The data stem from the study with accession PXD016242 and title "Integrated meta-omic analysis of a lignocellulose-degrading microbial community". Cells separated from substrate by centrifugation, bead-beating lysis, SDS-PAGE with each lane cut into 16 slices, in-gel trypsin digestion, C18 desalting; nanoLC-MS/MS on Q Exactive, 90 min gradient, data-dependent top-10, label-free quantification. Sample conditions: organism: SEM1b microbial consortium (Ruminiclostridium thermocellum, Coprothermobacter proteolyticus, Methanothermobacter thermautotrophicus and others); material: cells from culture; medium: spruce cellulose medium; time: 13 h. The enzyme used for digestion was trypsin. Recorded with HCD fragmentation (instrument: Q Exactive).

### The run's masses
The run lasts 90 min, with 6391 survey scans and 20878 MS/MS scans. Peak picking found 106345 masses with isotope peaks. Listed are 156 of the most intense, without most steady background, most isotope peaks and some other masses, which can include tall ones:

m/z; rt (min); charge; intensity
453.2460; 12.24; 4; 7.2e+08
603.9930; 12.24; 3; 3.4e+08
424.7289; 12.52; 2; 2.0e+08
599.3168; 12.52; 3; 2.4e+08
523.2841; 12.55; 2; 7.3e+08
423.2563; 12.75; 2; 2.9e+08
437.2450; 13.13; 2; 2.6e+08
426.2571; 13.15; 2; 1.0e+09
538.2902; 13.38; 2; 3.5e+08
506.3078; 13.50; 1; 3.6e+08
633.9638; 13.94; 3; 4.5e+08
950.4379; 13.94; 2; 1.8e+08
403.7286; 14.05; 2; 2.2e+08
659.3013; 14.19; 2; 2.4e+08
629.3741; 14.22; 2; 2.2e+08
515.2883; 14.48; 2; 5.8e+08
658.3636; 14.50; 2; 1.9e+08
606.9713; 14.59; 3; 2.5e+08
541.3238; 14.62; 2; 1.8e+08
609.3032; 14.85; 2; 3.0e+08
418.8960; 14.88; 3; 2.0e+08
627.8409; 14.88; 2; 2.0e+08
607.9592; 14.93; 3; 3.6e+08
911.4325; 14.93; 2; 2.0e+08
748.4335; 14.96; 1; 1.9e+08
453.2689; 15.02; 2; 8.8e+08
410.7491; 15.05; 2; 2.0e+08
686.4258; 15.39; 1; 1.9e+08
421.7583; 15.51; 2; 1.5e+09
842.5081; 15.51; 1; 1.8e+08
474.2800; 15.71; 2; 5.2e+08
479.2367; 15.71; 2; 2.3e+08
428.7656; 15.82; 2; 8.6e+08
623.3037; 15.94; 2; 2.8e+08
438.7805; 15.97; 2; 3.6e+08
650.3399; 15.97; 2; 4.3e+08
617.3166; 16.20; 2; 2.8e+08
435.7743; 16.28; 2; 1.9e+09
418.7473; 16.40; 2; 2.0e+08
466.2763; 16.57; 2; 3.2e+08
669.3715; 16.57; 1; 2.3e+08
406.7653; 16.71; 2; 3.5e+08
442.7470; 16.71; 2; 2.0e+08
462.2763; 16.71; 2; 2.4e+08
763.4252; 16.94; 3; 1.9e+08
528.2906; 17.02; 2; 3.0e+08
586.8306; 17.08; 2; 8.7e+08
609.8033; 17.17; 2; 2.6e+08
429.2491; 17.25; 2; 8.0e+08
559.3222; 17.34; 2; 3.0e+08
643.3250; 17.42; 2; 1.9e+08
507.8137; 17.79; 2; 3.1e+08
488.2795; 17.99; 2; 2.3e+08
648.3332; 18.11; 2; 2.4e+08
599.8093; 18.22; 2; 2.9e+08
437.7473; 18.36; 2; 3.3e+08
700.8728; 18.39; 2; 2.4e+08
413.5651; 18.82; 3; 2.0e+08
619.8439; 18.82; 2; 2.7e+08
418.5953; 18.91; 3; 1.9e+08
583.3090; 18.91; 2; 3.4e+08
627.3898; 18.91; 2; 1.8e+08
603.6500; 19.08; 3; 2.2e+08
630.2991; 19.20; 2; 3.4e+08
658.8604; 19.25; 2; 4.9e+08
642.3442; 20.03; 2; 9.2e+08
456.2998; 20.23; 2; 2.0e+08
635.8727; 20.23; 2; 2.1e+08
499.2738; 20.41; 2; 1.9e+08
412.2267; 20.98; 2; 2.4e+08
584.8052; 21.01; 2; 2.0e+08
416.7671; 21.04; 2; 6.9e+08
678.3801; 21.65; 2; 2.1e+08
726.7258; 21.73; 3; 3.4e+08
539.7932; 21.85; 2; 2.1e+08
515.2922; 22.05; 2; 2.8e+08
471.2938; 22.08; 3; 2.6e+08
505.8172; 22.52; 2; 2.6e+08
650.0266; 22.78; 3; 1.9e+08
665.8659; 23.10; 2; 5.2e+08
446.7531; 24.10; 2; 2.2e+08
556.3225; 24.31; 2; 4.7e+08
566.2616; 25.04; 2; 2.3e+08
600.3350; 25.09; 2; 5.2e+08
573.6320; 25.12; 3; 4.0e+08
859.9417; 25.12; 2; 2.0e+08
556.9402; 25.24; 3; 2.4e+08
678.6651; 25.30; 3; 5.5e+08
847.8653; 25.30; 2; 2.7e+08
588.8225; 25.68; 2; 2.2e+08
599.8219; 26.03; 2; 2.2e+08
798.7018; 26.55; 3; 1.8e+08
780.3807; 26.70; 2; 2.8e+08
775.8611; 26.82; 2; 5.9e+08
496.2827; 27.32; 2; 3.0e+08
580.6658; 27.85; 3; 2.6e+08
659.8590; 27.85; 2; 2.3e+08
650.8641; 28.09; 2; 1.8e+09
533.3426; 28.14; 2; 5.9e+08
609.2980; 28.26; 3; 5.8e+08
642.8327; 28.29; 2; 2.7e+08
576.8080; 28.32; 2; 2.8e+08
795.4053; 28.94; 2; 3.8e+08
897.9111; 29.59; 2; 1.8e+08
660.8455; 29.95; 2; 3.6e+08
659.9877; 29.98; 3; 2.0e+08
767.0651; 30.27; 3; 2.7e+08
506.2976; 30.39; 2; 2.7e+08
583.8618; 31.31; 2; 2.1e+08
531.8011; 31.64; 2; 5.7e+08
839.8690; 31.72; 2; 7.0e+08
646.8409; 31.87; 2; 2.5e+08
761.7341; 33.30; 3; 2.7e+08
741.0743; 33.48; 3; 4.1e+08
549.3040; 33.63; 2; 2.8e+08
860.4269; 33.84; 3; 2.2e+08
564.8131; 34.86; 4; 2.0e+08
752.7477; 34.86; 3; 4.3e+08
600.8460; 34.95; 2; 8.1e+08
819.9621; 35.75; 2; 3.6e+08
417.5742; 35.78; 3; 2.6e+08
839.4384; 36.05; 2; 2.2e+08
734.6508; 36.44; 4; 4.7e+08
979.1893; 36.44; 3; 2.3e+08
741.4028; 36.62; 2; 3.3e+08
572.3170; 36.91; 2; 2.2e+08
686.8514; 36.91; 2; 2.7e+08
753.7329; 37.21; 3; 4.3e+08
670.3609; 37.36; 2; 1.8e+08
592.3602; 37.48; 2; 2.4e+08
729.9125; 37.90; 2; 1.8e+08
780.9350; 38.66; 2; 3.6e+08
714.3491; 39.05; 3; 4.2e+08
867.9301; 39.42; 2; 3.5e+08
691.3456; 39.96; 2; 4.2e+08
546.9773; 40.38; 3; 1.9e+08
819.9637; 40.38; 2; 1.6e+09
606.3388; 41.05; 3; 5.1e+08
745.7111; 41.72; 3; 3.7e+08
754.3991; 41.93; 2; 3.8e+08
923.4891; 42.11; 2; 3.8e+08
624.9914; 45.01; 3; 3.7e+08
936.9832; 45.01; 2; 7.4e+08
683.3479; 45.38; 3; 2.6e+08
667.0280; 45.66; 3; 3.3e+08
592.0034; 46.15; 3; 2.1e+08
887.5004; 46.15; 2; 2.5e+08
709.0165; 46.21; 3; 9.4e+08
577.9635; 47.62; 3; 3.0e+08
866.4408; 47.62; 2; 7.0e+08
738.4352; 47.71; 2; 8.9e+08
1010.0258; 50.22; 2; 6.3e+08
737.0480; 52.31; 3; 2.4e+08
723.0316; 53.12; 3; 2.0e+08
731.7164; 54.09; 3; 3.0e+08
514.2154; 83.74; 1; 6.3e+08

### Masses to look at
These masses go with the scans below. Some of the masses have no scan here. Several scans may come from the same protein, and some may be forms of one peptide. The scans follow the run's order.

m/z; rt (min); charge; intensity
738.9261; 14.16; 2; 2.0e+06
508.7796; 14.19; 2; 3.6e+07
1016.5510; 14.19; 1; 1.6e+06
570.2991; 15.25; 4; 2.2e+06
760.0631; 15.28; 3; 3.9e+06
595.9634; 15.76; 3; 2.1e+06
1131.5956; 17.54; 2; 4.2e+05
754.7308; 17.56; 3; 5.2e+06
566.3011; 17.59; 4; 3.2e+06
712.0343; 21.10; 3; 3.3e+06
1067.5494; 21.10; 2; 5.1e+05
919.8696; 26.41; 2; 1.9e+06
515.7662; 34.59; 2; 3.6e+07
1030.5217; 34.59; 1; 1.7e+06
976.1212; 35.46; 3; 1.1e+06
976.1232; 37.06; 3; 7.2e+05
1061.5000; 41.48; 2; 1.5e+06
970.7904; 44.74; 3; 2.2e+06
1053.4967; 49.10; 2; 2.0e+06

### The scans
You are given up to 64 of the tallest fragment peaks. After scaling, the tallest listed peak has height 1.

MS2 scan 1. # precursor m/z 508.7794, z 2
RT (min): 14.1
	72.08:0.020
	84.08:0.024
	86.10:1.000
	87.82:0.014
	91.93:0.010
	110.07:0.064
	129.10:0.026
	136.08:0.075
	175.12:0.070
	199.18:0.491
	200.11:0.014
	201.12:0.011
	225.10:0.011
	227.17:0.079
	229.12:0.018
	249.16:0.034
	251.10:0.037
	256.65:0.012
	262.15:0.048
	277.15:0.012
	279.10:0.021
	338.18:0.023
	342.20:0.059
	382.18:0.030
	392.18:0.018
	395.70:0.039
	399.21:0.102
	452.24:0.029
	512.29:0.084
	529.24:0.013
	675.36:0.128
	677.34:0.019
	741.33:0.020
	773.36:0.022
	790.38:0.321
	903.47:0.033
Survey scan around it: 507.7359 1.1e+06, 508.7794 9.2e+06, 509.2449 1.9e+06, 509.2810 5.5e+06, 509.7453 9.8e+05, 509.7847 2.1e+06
Proposed peptide: LIDYIHSR (99%)
Ion assignments: 86.10 -> L/I immonium; 110.07 -> H immonium; 136.08 -> Y immonium; 175.12 -> y(1); 199.18 -> a(2); 201.12 -> int. ID-CO; 225.10 -> int. HS; 227.17 -> b(2); 229.12 -> int. ID; 249.16 -> int. YI-CO; 251.10 -> int. DY-CO; 256.65 -> y(4)²⁺; 262.15 -> y(2); 277.15 -> int. YI; 279.10 -> int. DY; 338.18 -> y(5)²⁺; 342.20 -> b(3); 382.18 -> y(3)-NH3; 392.18 -> int. IDY; 395.70 -> y(6)²⁺; 399.21 -> y(3); 452.24 -> y(7)²⁺; 512.29 -> y(4); 529.24 -> int. DYIH; 675.36 -> y(5); 773.36 -> y(6)-NH3; 790.38 -> y(6); 903.47 -> y(7)

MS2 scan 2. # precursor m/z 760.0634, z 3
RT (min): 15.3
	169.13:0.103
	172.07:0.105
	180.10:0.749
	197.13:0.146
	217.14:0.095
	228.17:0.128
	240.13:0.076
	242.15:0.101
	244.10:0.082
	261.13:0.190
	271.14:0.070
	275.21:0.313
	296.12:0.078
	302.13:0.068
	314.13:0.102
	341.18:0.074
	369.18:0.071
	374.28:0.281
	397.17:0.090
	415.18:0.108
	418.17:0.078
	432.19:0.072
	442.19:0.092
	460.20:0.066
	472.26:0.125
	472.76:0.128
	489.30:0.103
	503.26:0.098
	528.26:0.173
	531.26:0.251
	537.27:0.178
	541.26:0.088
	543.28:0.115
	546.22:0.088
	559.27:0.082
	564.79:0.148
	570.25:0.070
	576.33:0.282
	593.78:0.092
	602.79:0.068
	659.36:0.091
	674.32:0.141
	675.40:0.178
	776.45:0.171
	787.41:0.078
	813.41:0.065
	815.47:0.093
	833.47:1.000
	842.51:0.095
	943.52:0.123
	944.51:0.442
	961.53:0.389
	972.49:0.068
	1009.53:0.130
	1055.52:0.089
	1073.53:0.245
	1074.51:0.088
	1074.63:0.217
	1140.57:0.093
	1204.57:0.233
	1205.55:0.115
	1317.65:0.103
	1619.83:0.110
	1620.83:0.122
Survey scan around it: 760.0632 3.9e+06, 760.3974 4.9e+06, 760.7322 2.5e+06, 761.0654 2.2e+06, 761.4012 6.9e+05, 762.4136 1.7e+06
Proposed peptide: LM[Oxidation]GNVKPSETMLQGTVSDVKK (99%)
Ion assignments: 172.07 -> int. GN; 197.13 -> b(2)-CH4SO; 228.17 -> int. VK; 242.15 -> int. LQ; 261.13 -> b(2); 271.14 -> int. GNV; 275.21 -> y(2); 296.12 -> int. PSE-H2O; 302.13 -> int. VSD; 314.13 -> int. PSE; 374.28 -> y(3); 415.18 -> int. PSET; 418.17 -> int. M[Oxidation]GNV; 432.19 -> b(4); 472.26 -> y(9)-H2O²⁺; 472.76 -> y(9)-NH3²⁺; 489.30 -> y(4); 503.26 -> a(5); 528.26 -> b(10)-H2O²⁺; 531.26 -> b(5); 537.27 -> b(10)²⁺; 546.22 -> int. PSETM; 576.33 -> y(5); 593.78 -> b(11)-H2O²⁺; 602.79 -> b(11)²⁺; 659.36 -> b(6); 675.40 -> y(6); 776.45 -> y(7); 815.47 -> y(8)-H2O; 833.47 -> y(8); 943.52 -> y(9)-H2O; 944.51 -> y(9)-NH3; 961.53 -> y(9); 972.49 -> b(9); 1009.53 -> y(19)²⁺; 1055.52 -> b(10)-H2O; 1073.53 -> b(10); 1140.57 -> b(11)-CH4SO; 1204.57 -> b(11); 1317.65 -> b(12); 1619.83 -> y(15); 1620.83 -> y(15) iso1

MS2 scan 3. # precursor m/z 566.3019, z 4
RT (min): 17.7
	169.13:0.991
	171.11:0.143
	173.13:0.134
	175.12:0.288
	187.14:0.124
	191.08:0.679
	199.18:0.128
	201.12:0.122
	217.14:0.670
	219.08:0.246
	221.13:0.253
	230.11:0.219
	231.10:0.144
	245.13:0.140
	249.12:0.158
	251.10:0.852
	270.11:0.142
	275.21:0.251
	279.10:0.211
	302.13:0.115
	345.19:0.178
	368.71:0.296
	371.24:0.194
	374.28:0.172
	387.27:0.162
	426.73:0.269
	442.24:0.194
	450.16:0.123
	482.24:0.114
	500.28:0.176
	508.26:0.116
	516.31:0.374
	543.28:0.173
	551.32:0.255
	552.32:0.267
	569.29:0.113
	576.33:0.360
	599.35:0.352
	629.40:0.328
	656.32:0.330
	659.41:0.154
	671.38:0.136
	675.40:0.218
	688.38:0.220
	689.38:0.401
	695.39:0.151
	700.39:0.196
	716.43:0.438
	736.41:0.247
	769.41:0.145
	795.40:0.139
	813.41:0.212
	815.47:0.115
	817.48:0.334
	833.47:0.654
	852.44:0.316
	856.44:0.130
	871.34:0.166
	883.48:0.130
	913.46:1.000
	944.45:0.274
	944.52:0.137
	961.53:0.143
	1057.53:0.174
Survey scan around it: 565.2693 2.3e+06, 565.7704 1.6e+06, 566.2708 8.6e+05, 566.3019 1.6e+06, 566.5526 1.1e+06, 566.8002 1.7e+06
Relative to scan 2, the neutral mass is about 15.99 Da lighter. Shared peaks include scan 2's y(2), y(3), y(5), y(6), y(8) and y(9). Moved by the same mass: that scan's b(2) to 245.13, b(10) to 1057.53.
Proposed peptide: LMGNVKPSETMLQGTVSDVKK (90%)
Ion assignments: 217.14 -> a(2); 245.13 -> b(2); 275.21 -> y(2); 374.28 -> y(3); 508.26 -> y(14)³⁺; 576.33 -> y(5); 675.40 -> y(6); 815.47 -> y(8)-H2O; 833.47 -> y(8); 961.53 -> y(9); 1057.53 -> b(10)

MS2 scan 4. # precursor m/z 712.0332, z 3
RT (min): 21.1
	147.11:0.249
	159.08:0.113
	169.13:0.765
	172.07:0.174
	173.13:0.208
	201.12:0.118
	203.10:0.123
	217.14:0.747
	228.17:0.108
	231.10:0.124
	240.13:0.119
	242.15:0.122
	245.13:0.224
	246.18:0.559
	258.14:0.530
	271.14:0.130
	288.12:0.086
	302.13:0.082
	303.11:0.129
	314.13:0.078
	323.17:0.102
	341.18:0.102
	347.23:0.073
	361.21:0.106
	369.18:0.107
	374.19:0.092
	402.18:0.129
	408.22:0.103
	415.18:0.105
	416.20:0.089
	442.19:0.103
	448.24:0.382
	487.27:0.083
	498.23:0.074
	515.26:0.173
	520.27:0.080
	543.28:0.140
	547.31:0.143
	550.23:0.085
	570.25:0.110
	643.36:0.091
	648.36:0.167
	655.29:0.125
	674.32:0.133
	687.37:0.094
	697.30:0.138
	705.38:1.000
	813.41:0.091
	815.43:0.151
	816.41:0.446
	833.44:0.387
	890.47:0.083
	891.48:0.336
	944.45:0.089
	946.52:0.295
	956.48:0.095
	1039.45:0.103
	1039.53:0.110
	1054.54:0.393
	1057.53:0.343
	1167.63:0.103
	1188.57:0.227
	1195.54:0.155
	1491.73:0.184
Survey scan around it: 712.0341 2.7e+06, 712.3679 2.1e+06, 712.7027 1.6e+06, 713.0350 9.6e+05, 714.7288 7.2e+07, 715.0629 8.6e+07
Relative to scan 3, the neutral mass is about 128.10 Da lighter. Recurring here: scan 3's b(2) and b(10). Moved by the same mass: that scan's y(2) to 147.11 (y(1) here), y(3) to 246.18 (y(2) here), y(5) to 448.24 (y(4) here), y(6) to 547.31 (y(5) here), y(8) to 705.38 (y(7) here).
Proposed peptide: LMGNVKPSETMLQGTVSDVK (99%)
Ion assignments: 147.11 -> y(1); 159.08 -> int. GT; 172.07 -> int. GN; 173.13 -> int. TV-CO; 201.12 -> int. TV; 203.10 -> int. ET-CO; 217.14 -> a(2); 228.17 -> y(2)-H2O; 231.10 -> int. ET; 240.13 -> int. GTV-H2O; 242.15 -> int. LQ; 245.13 -> b(2); 246.18 -> y(2); 258.14 -> int. GTV; 271.14 -> int. GNV; 302.13 -> int. VSD; 303.11 -> int. MGN; 314.13 -> int. PSE; 361.21 -> y(3); 402.18 -> int. MGNV; 408.22 -> y(8)-H2O²⁺; 415.18 -> int. PSET; 416.20 -> b(4); 448.24 -> y(4); 487.27 -> a(5); 498.23 -> b(5)-NH3; 515.26 -> b(5); 520.27 -> b(10)-H2O²⁺; 547.31 -> y(5); 643.36 -> b(6); 648.36 -> y(6); 687.37 -> y(7)-H2O; 705.38 -> y(7); 815.43 -> y(8)-H2O; 816.41 -> y(8)-NH3; 833.44 -> y(8); 946.52 -> y(9); 956.48 -> b(9); 1039.53 -> b(10)-H2O; 1057.53 -> b(10); 1188.57 -> b(11); 1491.73 -> y(14)

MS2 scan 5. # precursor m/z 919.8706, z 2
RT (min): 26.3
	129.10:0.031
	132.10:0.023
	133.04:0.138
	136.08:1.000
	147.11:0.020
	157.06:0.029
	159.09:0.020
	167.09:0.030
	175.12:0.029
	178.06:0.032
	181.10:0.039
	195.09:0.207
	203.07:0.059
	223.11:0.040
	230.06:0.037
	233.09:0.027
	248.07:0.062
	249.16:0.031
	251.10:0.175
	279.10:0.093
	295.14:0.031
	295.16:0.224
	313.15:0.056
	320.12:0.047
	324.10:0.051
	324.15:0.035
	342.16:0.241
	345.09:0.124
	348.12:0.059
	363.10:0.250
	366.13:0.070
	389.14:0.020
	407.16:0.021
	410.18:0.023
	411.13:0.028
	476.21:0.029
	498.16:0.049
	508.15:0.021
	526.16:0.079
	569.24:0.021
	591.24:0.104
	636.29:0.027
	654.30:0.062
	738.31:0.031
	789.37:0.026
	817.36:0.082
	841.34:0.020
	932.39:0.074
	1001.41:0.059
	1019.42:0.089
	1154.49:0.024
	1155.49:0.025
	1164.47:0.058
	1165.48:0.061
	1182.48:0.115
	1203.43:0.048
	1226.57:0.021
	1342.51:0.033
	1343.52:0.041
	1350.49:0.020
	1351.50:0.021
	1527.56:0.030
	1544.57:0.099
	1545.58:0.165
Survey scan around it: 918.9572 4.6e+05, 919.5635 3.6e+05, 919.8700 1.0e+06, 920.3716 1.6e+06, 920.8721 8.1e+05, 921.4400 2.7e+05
Proposed peptide: GHFPSQYDSYC[Carbamidomethyl]SDYI (99%)
Ion assignments: 132.10 -> y(1); 133.04 -> C(cam) immonium; 136.08 -> Y immonium; 167.09 -> a(2); 195.09 -> b(2); 203.07 -> int. DS; 223.11 -> int. SY-CO; 230.06 -> int. C[Carbamidomethyl]S-H2O; 233.09 -> int. SY-H2O; 248.07 -> int. C[Carbamidomethyl]S; 251.10 -> int. SY; 279.10 -> int. YD; 295.14 -> int. PSQ-H2O; 295.16 -> y(2); 313.15 -> int. PSQ; 324.10 -> int. YC[Carbamidomethyl]; 324.15 -> b(3)-H2O; 342.16 -> b(3); 345.09 -> int. C[Carbamidomethyl]SD-H2O; 348.12 -> int. YDS-H2O; 363.10 -> int. C[Carbamidomethyl]SD; 366.13 -> int. YDS; 407.16 -> int. QYD; 411.13 -> int. SYC[Carbamidomethyl]; 476.21 -> int. PSQY; 498.16 -> int. SYC[Carbamidomethyl]S; 526.16 -> int. DSYC[Carbamidomethyl]; 591.24 -> int. PSQYD; 636.29 -> b(6)-H2O; 654.30 -> b(6); 789.37 -> a(7); 817.36 -> b(7); 932.39 -> b(8); 1001.41 -> b(9)-H2O; 1019.42 -> b(9); 1154.49 -> a(10); 1155.49 -> a(10) iso1; 1164.47 -> b(10)-H2O; 1165.48 -> b(10)-H2O iso1; 1182.48 -> b(10); 1342.51 -> b(11); 1343.52 -> b(11) iso1; 1544.57 -> b(13); 1545.58 -> b(13) iso1

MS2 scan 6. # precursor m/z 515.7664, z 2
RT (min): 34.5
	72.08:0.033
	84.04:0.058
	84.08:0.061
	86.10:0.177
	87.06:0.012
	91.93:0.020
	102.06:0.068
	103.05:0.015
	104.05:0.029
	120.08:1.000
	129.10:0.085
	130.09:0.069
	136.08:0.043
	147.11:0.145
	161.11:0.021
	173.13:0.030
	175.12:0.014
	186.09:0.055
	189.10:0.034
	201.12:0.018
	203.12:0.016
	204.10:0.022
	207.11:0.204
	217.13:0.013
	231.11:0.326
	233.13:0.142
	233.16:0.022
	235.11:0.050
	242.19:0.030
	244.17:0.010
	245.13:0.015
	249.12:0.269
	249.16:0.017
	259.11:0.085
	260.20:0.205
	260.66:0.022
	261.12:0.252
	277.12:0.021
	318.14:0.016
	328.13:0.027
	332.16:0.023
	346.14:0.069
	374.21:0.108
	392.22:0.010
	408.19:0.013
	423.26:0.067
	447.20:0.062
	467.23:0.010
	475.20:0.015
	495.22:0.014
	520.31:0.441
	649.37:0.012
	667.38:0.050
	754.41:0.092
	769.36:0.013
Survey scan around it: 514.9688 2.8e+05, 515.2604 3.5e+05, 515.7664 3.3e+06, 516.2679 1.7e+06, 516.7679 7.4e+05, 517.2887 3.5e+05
Proposed peptide: EFSFPYLK (99%)
Ion assignments: 84.04 -> E-H2O immonium; 84.08 -> K-NH3 immonium; 86.10 -> L/I immonium; 102.06 -> a(1); 120.08 -> F immonium; 129.10 -> y(1)-H2O; 130.09 -> y(1)-NH3; 136.08 -> Y immonium; 147.11 -> y(1); 207.11 -> int. FS-CO; 217.13 -> int. FP-CO; 233.13 -> int. PY-CO; 235.11 -> int. FS; 242.19 -> y(2)-H2O; 245.13 -> int. FP; 249.12 -> a(2); 259.11 -> b(2)-H2O; 260.20 -> y(2); 260.66 -> y(4)²⁺; 261.12 -> int. PY; 277.12 -> b(2); 332.16 -> int. SFP; 346.14 -> b(3)-H2O; 374.21 -> int. PYL; 408.19 -> int. FPY; 423.26 -> y(3); 495.22 -> int. SFPY; 520.31 -> y(4); 667.38 -> y(5); 754.41 -> y(6)

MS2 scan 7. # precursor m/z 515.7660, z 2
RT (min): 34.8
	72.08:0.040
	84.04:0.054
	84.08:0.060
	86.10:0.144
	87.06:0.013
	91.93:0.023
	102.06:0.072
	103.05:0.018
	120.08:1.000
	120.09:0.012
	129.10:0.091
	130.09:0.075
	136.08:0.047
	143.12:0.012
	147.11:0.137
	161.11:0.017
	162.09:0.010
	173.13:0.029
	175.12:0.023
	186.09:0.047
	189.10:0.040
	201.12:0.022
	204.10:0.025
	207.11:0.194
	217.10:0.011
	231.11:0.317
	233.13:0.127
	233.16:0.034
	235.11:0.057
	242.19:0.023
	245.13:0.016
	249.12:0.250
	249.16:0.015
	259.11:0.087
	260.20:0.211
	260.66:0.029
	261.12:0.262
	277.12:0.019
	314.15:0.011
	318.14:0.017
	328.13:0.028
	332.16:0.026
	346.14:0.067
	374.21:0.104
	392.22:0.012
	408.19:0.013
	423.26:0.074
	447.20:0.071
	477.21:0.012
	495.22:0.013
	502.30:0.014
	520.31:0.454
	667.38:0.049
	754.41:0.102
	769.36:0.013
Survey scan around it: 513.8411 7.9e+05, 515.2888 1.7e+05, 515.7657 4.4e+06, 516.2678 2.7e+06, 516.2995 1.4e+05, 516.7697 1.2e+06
Same precursor as scan 6 and at about the same time. The peaks in common include scan 6's b(2), y(1), y(2), y(3), y(4), y(4)²⁺, y(5) and y(6).
Proposed peptide: EFSFPYLK (99%)
Ion assignments: 84.04 -> E-H2O immonium; 84.08 -> K-NH3 immonium; 86.10 -> L/I immonium; 102.06 -> a(1); 120.08 -> F immonium; 129.10 -> y(1)-H2O; 130.09 -> y(1)-NH3; 136.08 -> Y immonium; 147.11 -> y(1); 207.11 -> int. FS-CO; 217.10 -> int. FS-H2O; 233.13 -> int. PY-CO; 235.11 -> int. FS; 242.19 -> y(2)-H2O; 245.13 -> int. FP; 249.12 -> a(2); 259.11 -> b(2)-H2O; 260.20 -> y(2); 260.66 -> y(4)²⁺; 261.12 -> int. PY; 277.12 -> b(2); 314.15 -> int. SFP-H2O; 332.16 -> int. SFP; 346.14 -> b(3)-H2O; 374.21 -> int. PYL; 408.19 -> int. FPY; 423.26 -> y(3); 495.22 -> int. SFPY; 502.30 -> y(4)-H2O; 520.31 -> y(4); 667.38 -> y(5); 754.41 -> y(6)

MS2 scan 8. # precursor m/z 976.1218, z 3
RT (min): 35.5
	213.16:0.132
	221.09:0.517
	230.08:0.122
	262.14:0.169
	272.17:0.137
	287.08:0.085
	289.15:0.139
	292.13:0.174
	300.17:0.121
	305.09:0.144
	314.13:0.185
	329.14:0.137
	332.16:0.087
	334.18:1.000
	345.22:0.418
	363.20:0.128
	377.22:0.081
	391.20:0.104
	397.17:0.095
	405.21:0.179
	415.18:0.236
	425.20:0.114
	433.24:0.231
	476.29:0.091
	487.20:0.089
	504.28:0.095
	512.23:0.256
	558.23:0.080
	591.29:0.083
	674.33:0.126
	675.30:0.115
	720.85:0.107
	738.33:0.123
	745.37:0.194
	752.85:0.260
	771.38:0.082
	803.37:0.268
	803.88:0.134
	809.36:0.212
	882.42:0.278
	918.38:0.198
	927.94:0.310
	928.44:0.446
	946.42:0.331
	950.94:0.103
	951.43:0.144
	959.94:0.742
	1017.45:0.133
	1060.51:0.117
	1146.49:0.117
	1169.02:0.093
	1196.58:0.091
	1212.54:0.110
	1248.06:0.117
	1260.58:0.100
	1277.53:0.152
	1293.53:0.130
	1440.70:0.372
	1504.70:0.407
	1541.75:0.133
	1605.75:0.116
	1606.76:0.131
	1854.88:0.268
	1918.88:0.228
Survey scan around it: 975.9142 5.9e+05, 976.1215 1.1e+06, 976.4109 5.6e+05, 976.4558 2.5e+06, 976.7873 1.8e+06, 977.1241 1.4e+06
Proposed peptide: GYIVASGC[Carbamidomethyl]SLPTDTPFSNIHAM[Oxidation]MDAVR (95%)
Ion assignments: 213.16 -> int. IV; 221.09 -> b(2); 287.08 -> int. SGC[Carbamidomethyl]-H2O; 305.09 -> int. SGC[Carbamidomethyl]; 314.13 -> int. PTD; 332.16 -> int. PFS; 334.18 -> b(3); 345.22 -> y(3); 415.18 -> int. PTDT; 433.24 -> b(4); 476.29 -> a(5); 504.28 -> b(5); 512.23 -> int. PTDTP; 591.29 -> y(5); 674.33 -> y(6)-CH4SO; 720.85 -> y(13)-CH4SO²⁺; 738.33 -> y(6); 745.37 -> y(7)-CH4SO; 752.85 -> y(13)²⁺; 809.36 -> y(7); 882.42 -> y(8)-CH4SO; 927.94 -> y(17)-CH4SO²⁺; 928.44 -> y(17)-CH4SO²⁺ iso1; 946.42 -> y(8); 950.94 -> y(17)-H2O²⁺; 951.43 -> y(17)-NH3²⁺; 959.94 -> y(17)²⁺; 1196.58 -> y(11)-CH4SO; 1260.58 -> y(11); 1440.70 -> y(13)-CH4SO; 1504.70 -> y(13); 1541.75 -> y(14)-CH4SO; 1605.75 -> y(14); 1606.76 -> y(14) iso1; 1854.88 -> y(17)-CH4SO; 1918.88 -> y(17)

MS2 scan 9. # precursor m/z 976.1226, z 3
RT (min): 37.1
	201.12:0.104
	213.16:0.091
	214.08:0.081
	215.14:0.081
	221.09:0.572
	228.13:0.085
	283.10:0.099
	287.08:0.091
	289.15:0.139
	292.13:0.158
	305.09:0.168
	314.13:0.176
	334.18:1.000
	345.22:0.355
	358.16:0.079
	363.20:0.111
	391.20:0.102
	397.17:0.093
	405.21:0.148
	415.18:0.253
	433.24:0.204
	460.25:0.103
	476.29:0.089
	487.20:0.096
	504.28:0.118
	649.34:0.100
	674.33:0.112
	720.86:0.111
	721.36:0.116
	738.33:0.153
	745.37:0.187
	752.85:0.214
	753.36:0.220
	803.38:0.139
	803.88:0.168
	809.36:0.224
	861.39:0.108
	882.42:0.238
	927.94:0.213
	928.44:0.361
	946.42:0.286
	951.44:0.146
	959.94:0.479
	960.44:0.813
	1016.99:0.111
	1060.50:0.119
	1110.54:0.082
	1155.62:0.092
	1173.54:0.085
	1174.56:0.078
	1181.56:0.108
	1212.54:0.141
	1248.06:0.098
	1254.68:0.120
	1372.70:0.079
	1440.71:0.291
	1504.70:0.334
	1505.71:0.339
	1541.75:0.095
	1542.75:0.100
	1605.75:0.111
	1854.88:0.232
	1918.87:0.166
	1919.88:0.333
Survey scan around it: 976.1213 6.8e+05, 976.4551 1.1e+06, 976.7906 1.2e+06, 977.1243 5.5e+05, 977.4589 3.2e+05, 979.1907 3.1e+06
Same precursor as scan 8, but 2 min later. Shared peaks include that scan's y(6), y(7), y(8), y(13), y(13)²⁺, y(14), y(17) and y(17)²⁺.
Proposed peptide: GYIVASGC[Carbamidomethyl]SLPTDTPFSNIHAM[Oxidation]MDAVR (50%); else GYIVASGC[Carbamidomethyl]SLPTDTPFSNIHAMM[Oxidation]DAVR (45%)
Ion assignments for the leading candidate: 221.09 -> b(2); 287.08 -> int. SGC[Carbamidomethyl]-H2O; 305.09 -> int. SGC[Carbamidomethyl]; 314.13 -> int. PTD; 334.18 -> b(3); 345.22 -> y(3); 415.18 -> int. PTDT; 433.24 -> b(4); 460.25 -> y(4); 476.29 -> a(5); 504.28 -> b(5); 674.33 -> y(6)-CH4SO; 720.86 -> y(13)-CH4SO²⁺; 721.36 -> y(13)-CH4SO²⁺ iso1; 738.33 -> y(6); 745.37 -> y(7)-CH4SO; 752.85 -> y(13)²⁺; 753.36 -> y(13)²⁺ iso1; 803.38 -> y(14)²⁺; 803.88 -> y(14)²⁺ iso1; 809.36 -> y(7); 882.42 -> y(8)-CH4SO; 927.94 -> y(17)-CH4SO²⁺; 928.44 -> y(17)-CH4SO²⁺ iso1; 946.42 -> y(8); 951.44 -> y(17)-NH3²⁺; 959.94 -> y(17)²⁺; 960.44 -> y(17)²⁺ iso1; 1173.54 -> y(10); 1440.71 -> y(13)-CH4SO; 1504.70 -> y(13); 1505.71 -> y(13) iso1; 1541.75 -> y(14)-CH4SO; 1542.75 -> y(14)-CH4SO iso1; 1605.75 -> y(14); 1854.88 -> y(17)-CH4SO; 1918.87 -> y(17); 1919.88 -> y(17) iso1

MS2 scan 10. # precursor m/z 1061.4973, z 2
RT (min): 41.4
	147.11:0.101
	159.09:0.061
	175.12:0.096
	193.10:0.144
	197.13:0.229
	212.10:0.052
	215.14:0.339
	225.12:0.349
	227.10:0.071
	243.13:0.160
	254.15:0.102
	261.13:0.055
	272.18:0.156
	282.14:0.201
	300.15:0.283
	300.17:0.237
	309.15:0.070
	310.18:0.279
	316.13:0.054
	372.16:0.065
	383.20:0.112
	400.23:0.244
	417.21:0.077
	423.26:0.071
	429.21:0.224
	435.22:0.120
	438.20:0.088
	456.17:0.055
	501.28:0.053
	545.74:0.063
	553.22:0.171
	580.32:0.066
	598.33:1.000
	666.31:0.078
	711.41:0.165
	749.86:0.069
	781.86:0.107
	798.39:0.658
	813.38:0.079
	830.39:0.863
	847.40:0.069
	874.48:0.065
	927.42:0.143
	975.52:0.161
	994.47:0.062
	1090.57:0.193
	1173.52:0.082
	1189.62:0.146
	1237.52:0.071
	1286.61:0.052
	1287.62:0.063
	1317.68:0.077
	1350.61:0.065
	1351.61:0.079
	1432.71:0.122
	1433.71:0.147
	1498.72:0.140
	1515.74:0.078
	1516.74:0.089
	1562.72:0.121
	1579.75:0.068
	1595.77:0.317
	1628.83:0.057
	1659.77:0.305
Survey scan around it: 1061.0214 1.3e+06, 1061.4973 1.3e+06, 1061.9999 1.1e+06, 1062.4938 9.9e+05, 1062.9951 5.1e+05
Proposed peptide: EIGYPPNEDLFNYM[Oxidation]IYK (99%)
Ion assignments: 147.11 -> y(1); 215.14 -> a(2); 225.12 -> b(2)-H2O; 243.13 -> b(2); 282.14 -> b(3)-H2O; 300.15 -> b(3); 309.15 -> int. PPN; 310.18 -> y(2); 423.26 -> y(3); 438.20 -> int. PPNE; 456.17 -> int. PNED; 553.22 -> int. PPNED; 666.31 -> int. PPNEDL; 749.86 -> y(12)-CH4SO²⁺; 781.86 -> y(12)²⁺; 798.39 -> y(13)-CH4SO²⁺; 830.39 -> y(13)²⁺; 847.40 -> y(6); 994.47 -> y(7); 1287.62 -> y(10)-CH4SO; 1351.61 -> y(10); 1498.72 -> y(12)-CH4SO; 1562.72 -> y(12); 1595.77 -> y(13)-CH4SO; 1659.77 -> y(13)

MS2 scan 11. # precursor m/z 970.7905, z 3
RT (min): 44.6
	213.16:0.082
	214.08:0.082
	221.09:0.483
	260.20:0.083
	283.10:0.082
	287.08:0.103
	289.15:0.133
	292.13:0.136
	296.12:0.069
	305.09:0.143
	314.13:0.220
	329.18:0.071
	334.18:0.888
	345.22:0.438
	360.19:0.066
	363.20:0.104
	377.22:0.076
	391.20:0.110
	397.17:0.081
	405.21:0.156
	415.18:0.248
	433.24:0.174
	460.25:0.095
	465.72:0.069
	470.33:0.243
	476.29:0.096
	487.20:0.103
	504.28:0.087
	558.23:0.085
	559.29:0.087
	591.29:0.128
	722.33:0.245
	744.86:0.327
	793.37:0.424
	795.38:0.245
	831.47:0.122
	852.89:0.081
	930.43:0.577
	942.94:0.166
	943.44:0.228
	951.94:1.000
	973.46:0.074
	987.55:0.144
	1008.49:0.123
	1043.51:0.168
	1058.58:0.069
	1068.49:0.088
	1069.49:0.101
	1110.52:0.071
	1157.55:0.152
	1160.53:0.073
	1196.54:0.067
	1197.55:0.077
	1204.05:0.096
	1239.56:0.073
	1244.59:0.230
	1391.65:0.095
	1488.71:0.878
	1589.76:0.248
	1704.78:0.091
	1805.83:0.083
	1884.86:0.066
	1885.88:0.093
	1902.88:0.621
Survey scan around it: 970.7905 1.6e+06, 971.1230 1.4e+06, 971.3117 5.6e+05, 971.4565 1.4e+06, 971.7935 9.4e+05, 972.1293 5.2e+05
Relative to scan 8, the neutral mass is about 15.99 Da lighter. The peaks in common include scan 8's b(2), b(3), b(4), b(5), y(3) and y(5). Moved by the same mass: that scan's y(6) to 722.33, y(7) to 793.37, y(8) to 930.43, y(11) to 1244.59, y(13) to 1488.71.
Proposed peptide: GYIVASGC[Carbamidomethyl]SLPTDTPFSNIHAMMDAVR (99%)
Ion assignments: 213.16 -> int. IV; 221.09 -> b(2); 287.08 -> int. SGC[Carbamidomethyl]-H2O; 296.12 -> int. PTD-H2O; 305.09 -> int. SGC[Carbamidomethyl]; 314.13 -> int. PTD; 334.18 -> b(3); 345.22 -> y(3); 415.18 -> int. PTDT; 433.24 -> b(4); 460.25 -> y(4); 465.72 -> y(8)²⁺; 476.29 -> a(5); 504.28 -> b(5); 559.29 -> int. PFSNI; 591.29 -> y(5); 722.33 -> y(6); 744.86 -> y(13)²⁺; 793.37 -> y(7); 795.38 -> y(14)²⁺; 852.89 -> y(15)²⁺; 930.43 -> y(8); 942.94 -> y(17)-H2O²⁺; 943.44 -> y(17)-NH3²⁺; 951.94 -> y(17)²⁺; 1008.49 -> b(10); 1043.51 -> y(9); 1157.55 -> y(10); 1160.53 -> b(22)²⁺; 1204.05 -> y(22)²⁺; 1239.56 -> y(23)²⁺; 1244.59 -> y(11); 1391.65 -> y(12); 1488.71 -> y(13); 1589.76 -> y(14); 1704.78 -> y(15); 1805.83 -> y(16); 1884.86 -> y(17)-H2O; 1885.88 -> y(17)-H2O iso1; 1902.88 -> y(17)

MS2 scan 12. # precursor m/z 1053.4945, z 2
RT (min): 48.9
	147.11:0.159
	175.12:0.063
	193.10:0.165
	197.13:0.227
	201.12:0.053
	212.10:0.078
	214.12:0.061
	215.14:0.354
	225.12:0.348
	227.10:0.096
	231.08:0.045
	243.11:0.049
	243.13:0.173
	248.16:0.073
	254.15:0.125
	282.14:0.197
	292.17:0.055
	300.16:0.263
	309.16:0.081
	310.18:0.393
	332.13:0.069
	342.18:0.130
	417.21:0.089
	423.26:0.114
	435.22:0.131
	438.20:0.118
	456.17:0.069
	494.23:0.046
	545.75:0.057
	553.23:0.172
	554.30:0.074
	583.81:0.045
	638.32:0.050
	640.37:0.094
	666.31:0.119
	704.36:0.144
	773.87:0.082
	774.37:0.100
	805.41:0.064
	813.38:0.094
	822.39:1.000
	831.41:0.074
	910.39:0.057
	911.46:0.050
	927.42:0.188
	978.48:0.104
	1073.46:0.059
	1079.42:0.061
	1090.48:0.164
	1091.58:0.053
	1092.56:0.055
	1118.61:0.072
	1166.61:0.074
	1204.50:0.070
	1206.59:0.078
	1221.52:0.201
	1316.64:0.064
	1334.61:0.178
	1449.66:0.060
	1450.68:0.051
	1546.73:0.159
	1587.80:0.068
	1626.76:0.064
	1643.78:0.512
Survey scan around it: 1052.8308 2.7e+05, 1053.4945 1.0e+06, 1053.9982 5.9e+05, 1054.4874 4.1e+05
Against scan 10, the neutral mass is about 16.01 Da lighter. Shared peaks include that scan's b(2), b(3), y(1), y(2) and y(3). Shifted by that mass, divided by the ion's charge: that scan's y(6) to 831.41, y(7) to 978.48, y(12) to 1546.73, y(12)²⁺ to 773.87, y(13) to 1643.78.
Proposed peptide: EIGYPPNEDLFNYMIYK (99%)
Ion assignments: 147.11 -> y(1); 212.10 -> int. PN; 215.14 -> a(2); 225.12 -> b(2)-H2O; 243.13 -> b(2); 282.14 -> b(3)-H2O; 292.17 -> y(2)-H2O; 300.16 -> b(3); 309.16 -> int. PPN; 310.18 -> y(2); 423.26 -> y(3); 438.20 -> int. PPNE; 456.17 -> int. PNED; 553.23 -> int. PPNED; 554.30 -> y(4); 666.31 -> int. PPNEDL; 773.87 -> y(12)²⁺; 774.37 -> y(12)²⁺ iso1; 813.38 -> y(13)-H2O²⁺; 822.39 -> y(13)²⁺; 831.41 -> y(6); 978.48 -> y(7); 1206.59 -> y(9); 1449.66 -> y(11); 1546.73 -> y(12); 1626.76 -> y(13)-NH3; 1643.78 -> y(13)

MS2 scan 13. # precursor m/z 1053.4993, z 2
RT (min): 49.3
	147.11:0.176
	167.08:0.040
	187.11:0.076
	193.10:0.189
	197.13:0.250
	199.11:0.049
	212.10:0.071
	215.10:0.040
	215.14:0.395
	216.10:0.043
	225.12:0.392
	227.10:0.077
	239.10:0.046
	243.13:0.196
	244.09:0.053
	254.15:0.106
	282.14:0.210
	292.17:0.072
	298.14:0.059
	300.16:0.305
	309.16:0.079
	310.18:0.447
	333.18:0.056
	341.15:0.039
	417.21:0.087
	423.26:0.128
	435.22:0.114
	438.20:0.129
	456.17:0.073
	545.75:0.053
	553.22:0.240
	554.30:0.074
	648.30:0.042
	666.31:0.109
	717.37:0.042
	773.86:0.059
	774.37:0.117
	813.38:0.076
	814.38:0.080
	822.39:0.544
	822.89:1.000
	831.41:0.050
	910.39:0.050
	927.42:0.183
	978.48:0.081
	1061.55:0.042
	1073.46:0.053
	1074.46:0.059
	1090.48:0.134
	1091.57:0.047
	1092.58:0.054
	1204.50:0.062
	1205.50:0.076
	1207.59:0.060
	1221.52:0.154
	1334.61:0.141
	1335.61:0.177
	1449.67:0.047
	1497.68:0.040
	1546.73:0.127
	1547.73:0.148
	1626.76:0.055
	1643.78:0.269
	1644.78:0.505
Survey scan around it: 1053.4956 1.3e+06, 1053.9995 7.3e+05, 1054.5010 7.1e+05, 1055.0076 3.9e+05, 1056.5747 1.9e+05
Same precursor as scan 12 and at about the same time. Shared peaks include scan 12's y(4), y(6), y(7), y(11), y(12), y(12)²⁺, y(13) and y(13)²⁺.
Proposed peptide: EIGYPPNEDLFNYMIYK (99%)
Ion assignments: 147.11 -> y(1); 212.10 -> int. PN; 215.14 -> a(2); 216.10 -> int. NE-CO; 225.12 -> b(2)-H2O; 243.13 -> b(2); 244.09 -> int. NE; 282.14 -> b(3)-H2O; 292.17 -> y(2)-H2O; 300.16 -> b(3); 309.16 -> int. PPN; 310.18 -> y(2); 341.15 -> int. PNE; 423.26 -> y(3); 438.20 -> int. PPNE; 456.17 -> int. PNED; 553.22 -> int. PPNED; 554.30 -> y(4); 666.31 -> int. PPNEDL; 717.37 -> y(5); 773.86 -> y(12)²⁺; 813.38 -> y(13)-H2O²⁺; 814.38 -> y(6)-NH3; 822.39 -> y(13)²⁺; 822.89 -> y(13)²⁺ iso1; 831.41 -> y(6); 978.48 -> y(7); 1449.67 -> y(11); 1546.73 -> y(12); 1547.73 -> y(12) iso1; 1643.78 -> y(13); 1644.78 -> y(13) iso1

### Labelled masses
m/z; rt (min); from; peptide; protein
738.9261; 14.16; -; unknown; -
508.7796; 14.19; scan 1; LIDYIHSR; Methyltransferase MtaA/CmuA family (A3DJ55)
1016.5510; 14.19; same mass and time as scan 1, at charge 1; LIDYIHSR; Methyltransferase MtaA/CmuA family (A3DJ55)
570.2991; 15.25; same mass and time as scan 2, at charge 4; LM[Oxidation]GNVKPSETMLQGTVSDVKK; Methyltransferase MtaA/CmuA family (A3DJ55)
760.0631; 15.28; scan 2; LM[Oxidation]GNVKPSETMLQGTVSDVKK; Methyltransferase MtaA/CmuA family (A3DJ55)
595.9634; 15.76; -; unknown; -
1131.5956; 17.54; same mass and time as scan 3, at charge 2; LMGNVKPSETMLQGTVSDVKK; Methyltransferase MtaA/CmuA family (A3DJ55)
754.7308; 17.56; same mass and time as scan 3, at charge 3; LMGNVKPSETMLQGTVSDVKK; Methyltransferase MtaA/CmuA family (A3DJ55)
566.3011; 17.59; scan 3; LMGNVKPSETMLQGTVSDVKK; Methyltransferase MtaA/CmuA family (A3DJ55)
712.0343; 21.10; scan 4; LMGNVKPSETMLQGTVSDVK; Methyltransferase MtaA/CmuA family (A3DJ55)
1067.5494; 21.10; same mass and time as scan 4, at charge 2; LMGNVKPSETMLQGTVSDVK; Methyltransferase MtaA/CmuA family (A3DJ55)
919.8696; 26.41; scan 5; GHFPSQYDSYC[Carbamidomethyl]SDYI; Methyltransferase MtaA/CmuA family (A3DJ55)
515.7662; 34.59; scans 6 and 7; EFSFPYLK; Methyltransferase MtaA/CmuA family (A3DJ55)
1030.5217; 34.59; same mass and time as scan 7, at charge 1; EFSFPYLK; Methyltransferase MtaA/CmuA family (A3DJ55)
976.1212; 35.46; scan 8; GYIVASGC[Carbamidomethyl]SLPTDTPFSNIHAM[Oxidation]MDAVR; Methyltransferase MtaA/CmuA family (A3DJ55)
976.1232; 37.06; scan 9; GYIVASGC[Carbamidomethyl]SLPTDTPFSNIHAM[Oxidation]MDAVR (site uncertain); Methyltransferase MtaA/CmuA family (A3DJ55)
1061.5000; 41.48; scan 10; EIGYPPNEDLFNYM[Oxidation]IYK; Methyltransferase MtaA/CmuA family (A3DJ55)
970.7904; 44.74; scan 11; GYIVASGC[Carbamidomethyl]SLPTDTPFSNIHAMMDAVR; Methyltransferase MtaA/CmuA family (A3DJ55)
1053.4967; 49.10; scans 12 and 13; EIGYPPNEDLFNYMIYK; Methyltransferase MtaA/CmuA family (A3DJ55)

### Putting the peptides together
- Scans 1, 2, 3, 4, 5, 6, 7, 8, 9, 10, 11, 12 and 13: 7 peptides of Methyltransferase MtaA/CmuA family (Cthe_2785, A3DJ55, Acetivibrio thermocellus). These scans cover residues 215-222, 224-231, 279-299 and 314-372 of its 372 residues.